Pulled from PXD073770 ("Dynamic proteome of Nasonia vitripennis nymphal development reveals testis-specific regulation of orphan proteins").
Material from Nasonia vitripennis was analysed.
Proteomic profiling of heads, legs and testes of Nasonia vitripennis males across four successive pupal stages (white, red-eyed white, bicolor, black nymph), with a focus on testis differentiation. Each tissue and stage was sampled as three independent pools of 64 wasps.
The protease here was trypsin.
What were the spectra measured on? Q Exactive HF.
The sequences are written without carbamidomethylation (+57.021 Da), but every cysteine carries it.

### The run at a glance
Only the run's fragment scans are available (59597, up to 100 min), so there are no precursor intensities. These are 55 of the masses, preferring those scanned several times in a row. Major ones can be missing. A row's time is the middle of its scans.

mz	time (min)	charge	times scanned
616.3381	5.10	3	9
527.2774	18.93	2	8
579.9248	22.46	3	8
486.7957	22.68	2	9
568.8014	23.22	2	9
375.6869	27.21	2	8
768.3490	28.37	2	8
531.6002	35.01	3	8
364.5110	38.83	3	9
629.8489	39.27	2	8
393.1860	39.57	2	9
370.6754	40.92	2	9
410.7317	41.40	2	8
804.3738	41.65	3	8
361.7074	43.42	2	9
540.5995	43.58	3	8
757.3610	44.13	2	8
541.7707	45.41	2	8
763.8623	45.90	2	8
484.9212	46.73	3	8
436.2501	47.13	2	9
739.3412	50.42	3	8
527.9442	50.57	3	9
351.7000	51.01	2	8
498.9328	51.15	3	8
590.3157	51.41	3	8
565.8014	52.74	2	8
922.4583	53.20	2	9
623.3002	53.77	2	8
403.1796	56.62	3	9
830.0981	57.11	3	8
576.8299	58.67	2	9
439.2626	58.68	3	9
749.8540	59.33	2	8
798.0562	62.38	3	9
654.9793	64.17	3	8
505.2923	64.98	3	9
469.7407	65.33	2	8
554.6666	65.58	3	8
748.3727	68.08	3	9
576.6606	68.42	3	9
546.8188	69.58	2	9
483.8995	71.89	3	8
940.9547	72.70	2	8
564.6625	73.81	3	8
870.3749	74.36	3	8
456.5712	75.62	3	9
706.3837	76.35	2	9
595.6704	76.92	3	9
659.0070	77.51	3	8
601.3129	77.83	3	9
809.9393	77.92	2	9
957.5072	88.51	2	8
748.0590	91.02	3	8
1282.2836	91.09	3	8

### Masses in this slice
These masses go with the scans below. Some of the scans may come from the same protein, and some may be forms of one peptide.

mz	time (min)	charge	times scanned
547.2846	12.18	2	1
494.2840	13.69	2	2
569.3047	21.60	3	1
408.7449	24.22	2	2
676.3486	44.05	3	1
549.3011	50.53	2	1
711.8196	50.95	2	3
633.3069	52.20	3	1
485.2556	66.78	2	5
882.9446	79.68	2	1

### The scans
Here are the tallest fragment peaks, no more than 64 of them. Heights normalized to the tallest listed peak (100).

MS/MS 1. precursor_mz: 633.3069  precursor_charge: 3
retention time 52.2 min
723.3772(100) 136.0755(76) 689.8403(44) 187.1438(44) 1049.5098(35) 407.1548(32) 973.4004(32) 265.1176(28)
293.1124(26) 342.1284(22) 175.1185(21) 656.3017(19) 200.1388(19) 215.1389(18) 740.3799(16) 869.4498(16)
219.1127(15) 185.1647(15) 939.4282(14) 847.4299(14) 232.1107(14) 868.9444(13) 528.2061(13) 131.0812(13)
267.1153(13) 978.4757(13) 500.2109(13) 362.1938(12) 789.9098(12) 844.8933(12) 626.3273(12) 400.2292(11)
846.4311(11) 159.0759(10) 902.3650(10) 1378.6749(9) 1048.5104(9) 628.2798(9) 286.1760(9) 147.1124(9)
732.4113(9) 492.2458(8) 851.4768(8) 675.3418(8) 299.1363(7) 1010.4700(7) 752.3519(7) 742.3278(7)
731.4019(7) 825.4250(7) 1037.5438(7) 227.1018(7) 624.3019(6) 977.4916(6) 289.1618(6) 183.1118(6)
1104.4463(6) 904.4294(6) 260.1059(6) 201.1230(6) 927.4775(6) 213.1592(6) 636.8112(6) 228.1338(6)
Peak assignments: 136.0755: imm(Y), 175.1185: y1+, 265.1176: a2+, 293.1124: b2+, 342.1284: PED internal, 362.1938: y6++, 400.2292: y3+, 407.1548: b3+, 528.2061: PEDW internal, 626.3273: y5+, 628.2798: b10-NH3++, 656.3017: PEDWK internal, 689.8403: y11++, 723.3772: y6+, 851.4768: y7+, 1037.5438: y8+, 1378.6749: y11+
Ranking:
  YENIPEDWKPPEPQR (0.99)

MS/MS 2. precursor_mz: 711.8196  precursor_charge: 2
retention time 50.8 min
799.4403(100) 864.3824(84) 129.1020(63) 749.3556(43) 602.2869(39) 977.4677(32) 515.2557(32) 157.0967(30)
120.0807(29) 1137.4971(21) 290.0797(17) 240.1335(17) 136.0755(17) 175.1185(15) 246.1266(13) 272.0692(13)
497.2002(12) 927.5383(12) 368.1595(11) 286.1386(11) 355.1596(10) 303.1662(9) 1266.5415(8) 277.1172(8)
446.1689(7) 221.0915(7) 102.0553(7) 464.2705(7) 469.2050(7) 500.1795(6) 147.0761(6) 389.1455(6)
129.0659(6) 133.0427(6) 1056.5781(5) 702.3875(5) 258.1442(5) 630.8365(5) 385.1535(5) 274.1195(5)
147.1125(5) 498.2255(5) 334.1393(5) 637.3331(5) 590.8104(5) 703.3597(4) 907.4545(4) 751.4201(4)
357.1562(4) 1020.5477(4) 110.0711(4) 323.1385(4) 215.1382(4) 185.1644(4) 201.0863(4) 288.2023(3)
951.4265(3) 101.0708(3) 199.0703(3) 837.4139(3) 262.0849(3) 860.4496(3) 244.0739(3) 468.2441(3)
Peak assignments: 102.0553: imm(E), 120.0807: imm(F), 129.1020: a2+, 133.0427: imm(C(cam)), 157.0967: b2+, 175.1185: y1+, 246.1266: CI-CO internal, 258.1442: a3+, 262.0849: EC-CO internal, 272.0692: EC-H2O internal, 274.1195: CI internal, 286.1386: b3+, 290.0797: EC internal, 389.1455: VEC internal, 446.1689: b4+, 498.2255: y4-NH3+, 515.2557: y4+, 602.2869: y5+, 749.3556: y6+, 864.3824: y7+, 977.4677: y8+, 1137.4971: y9+, 1266.5415: y10+
Ranking:
  GVECIDFSPNER (0.99)

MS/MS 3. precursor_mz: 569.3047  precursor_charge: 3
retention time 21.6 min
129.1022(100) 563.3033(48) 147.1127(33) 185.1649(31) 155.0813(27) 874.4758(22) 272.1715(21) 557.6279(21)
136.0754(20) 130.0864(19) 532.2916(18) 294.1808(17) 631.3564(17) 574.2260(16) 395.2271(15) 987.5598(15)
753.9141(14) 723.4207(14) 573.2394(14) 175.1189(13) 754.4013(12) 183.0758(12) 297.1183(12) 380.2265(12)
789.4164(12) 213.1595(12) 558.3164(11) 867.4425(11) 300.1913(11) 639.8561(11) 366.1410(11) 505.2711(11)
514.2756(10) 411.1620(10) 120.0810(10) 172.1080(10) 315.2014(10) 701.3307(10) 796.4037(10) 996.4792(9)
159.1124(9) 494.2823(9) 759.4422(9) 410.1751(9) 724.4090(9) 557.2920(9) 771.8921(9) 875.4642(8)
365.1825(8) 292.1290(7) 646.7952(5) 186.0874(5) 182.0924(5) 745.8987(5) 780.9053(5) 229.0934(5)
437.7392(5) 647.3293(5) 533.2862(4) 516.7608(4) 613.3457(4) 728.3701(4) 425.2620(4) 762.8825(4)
Peak assignments: 120.0810: imm(F), 129.1022: y1-H2O+, 130.0864: y1-NH3+, 136.0754: imm(Y), 147.1127: y1+, 172.1080: a2+, 182.0924: b2-H2O+, 183.0758: b2-NH3+, 186.0874: AN internal, 229.0934: NN internal, 294.1808: y2+, 297.1183: b3-NH3+, 380.2265: y6++, 395.2271: y3+, 410.1751: b4-H2O+, 411.1620: b4-NH3+, 437.7392: y7++, 494.2823: y8++, 514.2756: y4-H2O+, 532.2916: y4+, 563.3033: precursor-H2O+++, 573.2394: b5-H2O+, 574.2260: b5-NH3+, 613.3457: y5-H2O+, 631.3564: y5+, 639.8561: y10++, 647.3293: b11-H2O++, 701.3307: b6-H2O+, 753.9141: y12++, 759.4422: y6+, 771.8921: b13-NH3++, 780.9053: y13-NH3++, 789.4164: y13++, 874.4758: y7+, 987.5598: y8+
Ranking:
  QANNYKIDKVHTFK (0.99)

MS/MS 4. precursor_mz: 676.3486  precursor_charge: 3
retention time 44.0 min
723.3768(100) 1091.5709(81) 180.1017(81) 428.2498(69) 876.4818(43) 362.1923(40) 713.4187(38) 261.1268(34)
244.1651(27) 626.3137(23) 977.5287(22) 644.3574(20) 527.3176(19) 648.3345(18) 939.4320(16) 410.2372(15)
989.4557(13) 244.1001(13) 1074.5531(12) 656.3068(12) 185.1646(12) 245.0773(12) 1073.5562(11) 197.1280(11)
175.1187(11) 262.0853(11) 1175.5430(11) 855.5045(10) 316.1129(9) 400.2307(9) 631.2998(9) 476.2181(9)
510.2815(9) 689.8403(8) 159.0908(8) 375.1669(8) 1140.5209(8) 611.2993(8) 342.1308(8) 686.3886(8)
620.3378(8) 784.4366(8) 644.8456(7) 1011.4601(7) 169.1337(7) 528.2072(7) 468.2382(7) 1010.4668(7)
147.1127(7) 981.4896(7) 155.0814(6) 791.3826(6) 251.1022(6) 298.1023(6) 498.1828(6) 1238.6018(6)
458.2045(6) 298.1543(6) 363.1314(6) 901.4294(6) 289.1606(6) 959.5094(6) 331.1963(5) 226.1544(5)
Peak assignments: 159.0908: imm(W), 175.1187: y1+, 342.1308: PED internal, 362.1923: y6++, 400.2307: y3+, 528.2072: PEDW internal, 620.3378: a5+, 648.3345: b5+, 656.3068: PEDWK internal, 689.8403: y11++, 723.3768: y6+, 989.4557: b8+, 1175.5430: b9+
Ranking:
  KYENIPEDWKPPEPQR selected as M+1 (0.70)

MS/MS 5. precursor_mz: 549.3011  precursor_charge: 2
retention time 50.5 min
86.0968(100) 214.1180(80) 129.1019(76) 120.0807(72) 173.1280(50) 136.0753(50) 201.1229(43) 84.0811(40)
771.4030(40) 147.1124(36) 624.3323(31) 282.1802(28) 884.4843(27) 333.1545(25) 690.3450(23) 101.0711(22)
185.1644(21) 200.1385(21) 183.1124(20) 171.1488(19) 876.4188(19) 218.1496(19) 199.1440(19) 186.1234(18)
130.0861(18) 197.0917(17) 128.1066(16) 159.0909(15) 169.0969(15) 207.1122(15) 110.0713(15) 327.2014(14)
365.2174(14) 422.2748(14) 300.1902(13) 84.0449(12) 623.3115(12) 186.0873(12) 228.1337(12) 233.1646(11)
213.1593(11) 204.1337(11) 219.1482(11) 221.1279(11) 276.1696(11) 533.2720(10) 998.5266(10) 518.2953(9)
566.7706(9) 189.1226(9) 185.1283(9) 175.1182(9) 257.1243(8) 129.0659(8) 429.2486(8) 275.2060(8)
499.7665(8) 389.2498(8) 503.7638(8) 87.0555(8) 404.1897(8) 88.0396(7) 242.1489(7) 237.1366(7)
Peak assignments: 84.0811: imm(K-NH3), 86.0968: imm(L/I), 87.0555: imm(N), 88.0396: imm(D), 120.0807: imm(F), 129.1019: y1-H2O+, 130.0861: y1-NH3+, 147.1124: y1+, 186.1234: a2+, 197.0917: b2-NH3+, 214.1180: b2+, 275.2060: y2+, 327.2014: b3+, 422.2748: y3+, 499.7665: y8++, 624.3323: y5+, 771.4030: y6+, 884.4843: y7+, 998.5266: y8+
Ranking:
  VNLFSDFKK (0.99)

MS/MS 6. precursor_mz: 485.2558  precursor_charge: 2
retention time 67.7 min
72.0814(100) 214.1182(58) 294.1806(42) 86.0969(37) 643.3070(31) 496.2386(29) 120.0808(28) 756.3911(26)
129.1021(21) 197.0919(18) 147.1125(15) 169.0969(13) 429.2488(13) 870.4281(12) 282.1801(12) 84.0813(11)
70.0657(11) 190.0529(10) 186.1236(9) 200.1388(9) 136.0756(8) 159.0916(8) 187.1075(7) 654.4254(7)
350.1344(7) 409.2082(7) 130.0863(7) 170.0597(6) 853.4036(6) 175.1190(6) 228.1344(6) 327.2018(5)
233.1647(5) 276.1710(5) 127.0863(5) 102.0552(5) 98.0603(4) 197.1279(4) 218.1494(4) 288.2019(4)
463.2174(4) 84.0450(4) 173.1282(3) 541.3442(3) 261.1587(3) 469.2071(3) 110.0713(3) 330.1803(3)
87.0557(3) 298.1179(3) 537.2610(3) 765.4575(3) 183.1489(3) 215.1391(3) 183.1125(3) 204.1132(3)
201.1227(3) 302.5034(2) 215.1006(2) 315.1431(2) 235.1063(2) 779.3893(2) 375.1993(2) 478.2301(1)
Relative to scan 5, the neutral mass is about 128.09 Da lighter. Shared peaks include scan 5's b2+, b3+ and y1+. Shifted by that mass: scan 5's y3+ to 294.1806 (y2+ here), y5+ to 496.2386 (y4+ here), y6+ to 643.3070 (y5+ here), y7+ to 756.3911 (y6+ here), y8+ to 870.4281 (y7+ here).
Peak assignments: 72.0814: imm(V), 84.0813: imm(K-NH3), 86.0969: imm(L/I), 87.0557: imm(N), 120.0808: imm(F), 129.1021: y1-H2O+, 130.0863: y1-NH3+, 147.1125: y1+, 186.1236: a2+, 197.0919: b2-NH3+, 200.1388: NL-CO internal, 214.1182: b2+, 228.1344: NL internal, 233.1647: LF-CO internal, 235.1063: FS internal, 261.1587: LF internal, 276.1710: y2-H2O+, 294.1806: y2+, 327.2018: b3+, 350.1344: FSD internal, 375.1993: NLF internal, 409.2082: y3+, 463.2174: LFSD internal, 478.2301: y4-H2O+, 496.2386: y4+, 643.3070: y5+, 756.3911: y6+, 853.4036: y7-NH3+, 870.4281: y7+
Ranking:
  VNLFSDFK (0.99)

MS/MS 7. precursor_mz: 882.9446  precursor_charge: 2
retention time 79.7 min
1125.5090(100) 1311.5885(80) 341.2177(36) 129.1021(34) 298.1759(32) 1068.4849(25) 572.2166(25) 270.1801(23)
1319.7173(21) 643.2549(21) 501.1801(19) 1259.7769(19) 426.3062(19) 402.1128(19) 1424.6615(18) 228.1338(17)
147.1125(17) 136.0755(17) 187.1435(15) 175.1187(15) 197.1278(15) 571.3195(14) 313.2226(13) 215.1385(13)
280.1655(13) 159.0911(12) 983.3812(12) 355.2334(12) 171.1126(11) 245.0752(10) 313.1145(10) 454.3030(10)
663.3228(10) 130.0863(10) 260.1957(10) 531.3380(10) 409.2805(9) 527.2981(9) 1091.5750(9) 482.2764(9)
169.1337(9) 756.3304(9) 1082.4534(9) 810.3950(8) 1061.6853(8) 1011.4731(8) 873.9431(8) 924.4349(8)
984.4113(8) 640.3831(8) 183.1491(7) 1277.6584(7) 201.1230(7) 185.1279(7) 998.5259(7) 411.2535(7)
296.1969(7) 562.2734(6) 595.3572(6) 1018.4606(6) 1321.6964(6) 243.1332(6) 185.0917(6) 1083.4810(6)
Peak assignments: 159.0911: imm(W), 171.1126: b2+, 175.1187: y1+, 228.1338: GVA internal, 270.1801: b3+, 313.2226: a4+, 341.2177: b4+, 426.3062: a5+, 454.3030: b5+, 562.2734: y4+, 640.3831: b6+, 663.3228: y5+, 810.3950: y6+, 873.9431: precursor-H2O++, 924.4349: y7+, 1011.4731: y8+, 1068.4849: y9+, 1125.5090: y10+, 1311.5885: y11+, 1424.6615: y12+
Ranking:
  LGVALWGGSNFTQQMR (0.99)

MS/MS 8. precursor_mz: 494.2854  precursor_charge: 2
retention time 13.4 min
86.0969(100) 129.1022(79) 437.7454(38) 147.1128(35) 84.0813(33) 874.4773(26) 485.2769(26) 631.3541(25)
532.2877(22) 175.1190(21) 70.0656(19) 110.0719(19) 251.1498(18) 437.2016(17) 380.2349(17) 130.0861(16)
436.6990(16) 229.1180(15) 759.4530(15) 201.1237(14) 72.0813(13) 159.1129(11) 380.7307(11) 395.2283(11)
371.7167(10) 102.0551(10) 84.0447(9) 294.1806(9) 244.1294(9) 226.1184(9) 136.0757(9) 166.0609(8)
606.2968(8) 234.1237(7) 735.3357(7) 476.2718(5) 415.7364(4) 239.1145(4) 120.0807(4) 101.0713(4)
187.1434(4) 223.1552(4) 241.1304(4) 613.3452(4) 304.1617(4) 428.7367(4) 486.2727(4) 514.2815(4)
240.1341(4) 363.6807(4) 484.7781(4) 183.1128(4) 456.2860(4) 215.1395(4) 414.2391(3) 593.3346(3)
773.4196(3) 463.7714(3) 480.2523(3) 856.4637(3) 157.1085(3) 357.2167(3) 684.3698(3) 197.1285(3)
Relative to scan 3, the neutral mass is about 718.34 Da lighter. The peaks in common include scan 3's y2+, y3+, y4+, y5+, y6+, y6++, y7+ and y7++.
Peak assignments: 72.0813: imm(V), 84.0813: imm(K-NH3), 86.0969: imm(L/I), 110.0719: imm(H), 120.0807: imm(F), 129.1022: y1-H2O+, 130.0861: y1-NH3+, 147.1128: y1+, 201.1237: a2+, 229.1180: b2+, 239.1145: HT internal, 244.1294: DK internal, 294.1806: y2+, 357.2167: b3+, 371.7167: y6-NH3++, 380.2349: y6++, 395.2283: y3+, 428.7367: y7-H2O++, 437.7454: y7++, 456.2860: b4+, 485.2769: precursor-H2O++, 514.2815: y4-H2O+, 532.2877: y4+, 593.3346: b5+, 613.3452: y5-H2O+, 631.3541: y5+, 759.4530: y6+, 856.4637: y7-H2O+, 874.4773: y7+
Ranking:
  IDKVHTFK (0.99)

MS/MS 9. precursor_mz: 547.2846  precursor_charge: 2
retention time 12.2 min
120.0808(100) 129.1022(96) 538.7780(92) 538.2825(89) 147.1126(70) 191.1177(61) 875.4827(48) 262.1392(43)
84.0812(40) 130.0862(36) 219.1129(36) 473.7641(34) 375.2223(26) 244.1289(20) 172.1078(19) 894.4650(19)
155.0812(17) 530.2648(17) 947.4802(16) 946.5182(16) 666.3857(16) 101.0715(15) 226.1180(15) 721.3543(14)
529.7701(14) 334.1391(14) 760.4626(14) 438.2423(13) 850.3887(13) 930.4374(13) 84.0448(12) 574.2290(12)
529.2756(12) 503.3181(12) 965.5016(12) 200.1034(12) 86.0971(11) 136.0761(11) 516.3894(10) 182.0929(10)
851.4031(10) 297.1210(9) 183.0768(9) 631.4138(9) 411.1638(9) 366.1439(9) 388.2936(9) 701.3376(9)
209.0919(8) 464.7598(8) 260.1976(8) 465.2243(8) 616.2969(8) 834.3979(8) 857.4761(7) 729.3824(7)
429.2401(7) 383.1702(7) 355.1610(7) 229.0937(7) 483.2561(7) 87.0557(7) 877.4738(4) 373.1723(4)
Compared with scan 3, this peptide measures about 612.34 Da lighter. Recurring here: scan 3's y1+. Moved by the same mass, divided by the ion's charge: scan 3's y7+ to 262.1392 (y2+ here), y8+ to 375.2223 (y3+ here), y13++ to 483.2561 (y8++ here).
Peak assignments: 84.0448: imm(Q-NH3), 84.0812: imm(K-NH3), 86.0971: imm(L/I), 87.0557: imm(N), 101.0715: a1+, 129.1022: y1-H2O+, 130.0862: y1-NH3+, 136.0761: imm(Y), 147.1126: y1+, 172.1078: a2+, 182.0929: b2-H2O+, 183.0768: b2-NH3+, 200.1034: b2+, 229.0937: NN internal, 244.1289: y2-H2O+, 262.1392: y2+, 297.1210: b3-NH3+, 375.2223: y3+, 411.1638: b4-NH3+, 465.2243: b8-H2O++, 483.2561: y8++, 503.3181: y4+, 538.2825: precursor-H2O++, 538.7780: precursor-NH3++, 574.2290: b5-NH3+, 666.3857: y5+, 701.3376: b6-H2O+, 894.4650: y7+, 930.4374: b8-NH3+, 965.5016: y8+
Ranking:
  QANNYKIDK (0.99)
Apparently also in the isolation window: FADEDKKLK, charge 2, m/z 547.30; its peaks: 219.1129: b2+, 260.1976: y2+, 334.1391: b3+, 388.2936: y3+, 516.3894: y4+, 631.4138: y5+, 834.3979: b7+, 875.4827: y7+, 946.5182: y8+, 947.4802: b8+

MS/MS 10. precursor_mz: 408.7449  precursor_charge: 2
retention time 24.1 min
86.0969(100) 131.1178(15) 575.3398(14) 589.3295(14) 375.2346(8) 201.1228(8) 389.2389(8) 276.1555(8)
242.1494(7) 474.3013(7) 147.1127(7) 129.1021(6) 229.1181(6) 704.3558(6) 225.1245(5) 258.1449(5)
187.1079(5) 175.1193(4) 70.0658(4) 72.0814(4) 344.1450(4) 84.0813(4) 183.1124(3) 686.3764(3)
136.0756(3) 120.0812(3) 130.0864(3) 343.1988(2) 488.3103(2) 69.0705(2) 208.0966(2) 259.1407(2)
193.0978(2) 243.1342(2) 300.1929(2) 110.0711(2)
Peak assignments: 72.0814: imm(V), 84.0813: imm(K-NH3), 86.0969: imm(L/I), 129.1021: y1-H2O+, 130.0864: y1-NH3+, 147.1127: y1+, 187.1079: SV internal, 225.1245: b2-NH3+, 242.1494: b2+, 243.1342: IE internal, 258.1449: y2-H2O+, 276.1555: y2+, 300.1929: SVI internal, 343.1988: y6-H2O++, 389.2389: y3+, 488.3103: y4+, 575.3398: y5+, 686.3764: y6-NH3+
Ranking:
  LQSVIEK (0.95)
  LQSVLEK (0.05)
The I/L forms fit the peaks equally well.
Apparently also in the isolation window: IDDVVTR, charge 2, m/z 409.22; its peaks: 175.1193: y1+, 229.1181: b2+, 344.1450: b3+, 375.2346: y3+, 474.3013: y4+, 589.3295: y5+, 704.3558: y6+

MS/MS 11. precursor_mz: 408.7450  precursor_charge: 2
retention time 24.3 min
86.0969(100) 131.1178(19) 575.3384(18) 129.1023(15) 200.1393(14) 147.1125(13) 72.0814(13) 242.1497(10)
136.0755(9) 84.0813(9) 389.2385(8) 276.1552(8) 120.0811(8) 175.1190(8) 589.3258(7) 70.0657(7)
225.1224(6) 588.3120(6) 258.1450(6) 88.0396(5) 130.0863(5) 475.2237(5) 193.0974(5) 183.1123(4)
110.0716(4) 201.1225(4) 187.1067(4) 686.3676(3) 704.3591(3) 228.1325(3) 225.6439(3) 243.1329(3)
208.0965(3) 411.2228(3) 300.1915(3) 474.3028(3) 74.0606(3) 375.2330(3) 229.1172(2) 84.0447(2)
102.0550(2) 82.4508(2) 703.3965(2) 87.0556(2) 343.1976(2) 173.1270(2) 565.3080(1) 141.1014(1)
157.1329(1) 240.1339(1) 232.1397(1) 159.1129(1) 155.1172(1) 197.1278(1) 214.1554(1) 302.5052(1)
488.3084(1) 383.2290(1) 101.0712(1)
The same precursor as scan 10 and at about the same time. Shared peaks include scan 10's b2+, y1+, y2+, y3+, y4+ and y5+.
Peak assignments: 72.0814: imm(V), 84.0447: imm(E-H2O), 84.0813: imm(K-NH3), 86.0969: imm(L/I), 101.0712: imm(Q), 102.0550: imm(E), 129.1023: y1-H2O+, 130.0863: y1-NH3+, 147.1125: y1+, 159.1129: SV-CO internal, 187.1067: SV internal, 214.1554: a2+, 225.1224: b2-NH3+, 242.1497: b2+, 243.1329: IE internal, 258.1450: y2-H2O+, 276.1552: y2+, 300.1915: SVI internal, 343.1976: y6-H2O++, 389.2385: y3+, 411.2228: b4-NH3+, 488.3084: y4+, 575.3384: y5+, 686.3676: y6-NH3+, 703.3965: y6+
Ranking:
  LQSVIEK (0.95)
  LQSVLEK (0.05)
The I/L forms fit the peaks equally well.
Apparently also in the isolation window: IDDVVTR, charge 2, m/z 409.22; its peaks: 175.1190: y1+, 229.1172: b2+, 375.2330: y3+, 474.3028: y4+, 589.3258: y5+, 704.3591: y6+

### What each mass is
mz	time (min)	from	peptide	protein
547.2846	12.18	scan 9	QANNYKIDK	Eukaryotic translation initiation factor 3 subunit B (A0A7M7GFP2)
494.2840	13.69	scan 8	IDKVHTFK	Eukaryotic translation initiation factor 3 subunit B (A0A7M7GFP2)
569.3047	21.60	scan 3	QANNYKIDKVHTFK	Eukaryotic translation initiation factor 3 subunit B (A0A7M7GFP2)
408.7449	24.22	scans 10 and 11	LQSVIEK	Eukaryotic translation initiation factor 3 subunit B (A0A7M7GFP2)
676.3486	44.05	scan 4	KYENIPEDWKPPEPQR selected as M+1 (uncertain)	Eukaryotic translation initiation factor 3 subunit B (A0A7M7GFP2), if the peptide is right
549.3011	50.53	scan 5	VNLFSDFKK	Eukaryotic translation initiation factor 3 subunit B (A0A7M7GFP2)
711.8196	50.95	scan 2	GVECIDFSPNER	Eukaryotic translation initiation factor 3 subunit B (A0A7M7GFP2)
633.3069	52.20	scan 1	YENIPEDWKPPEPQR	Eukaryotic translation initiation factor 3 subunit B (A0A7M7GFP2)
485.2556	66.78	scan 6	VNLFSDFK	Eukaryotic translation initiation factor 3 subunit B (A0A7M7GFP2)
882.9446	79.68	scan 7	LGVALWGGSNFTQQMR	Eukaryotic translation initiation factor 3 subunit B (A0A7M7GFP2)

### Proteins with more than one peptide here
- Scans 1, 2, 3, 5, 6, 7, 8, 9, 10 and 11: 9 peptides of Eukaryotic translation initiation factor 3 subunit B (A0A7M7GFP2). These scans cover residues 75-81, 122-159, 231-246 and 251-262 of its 704 residues. Scan 4 may belong here too.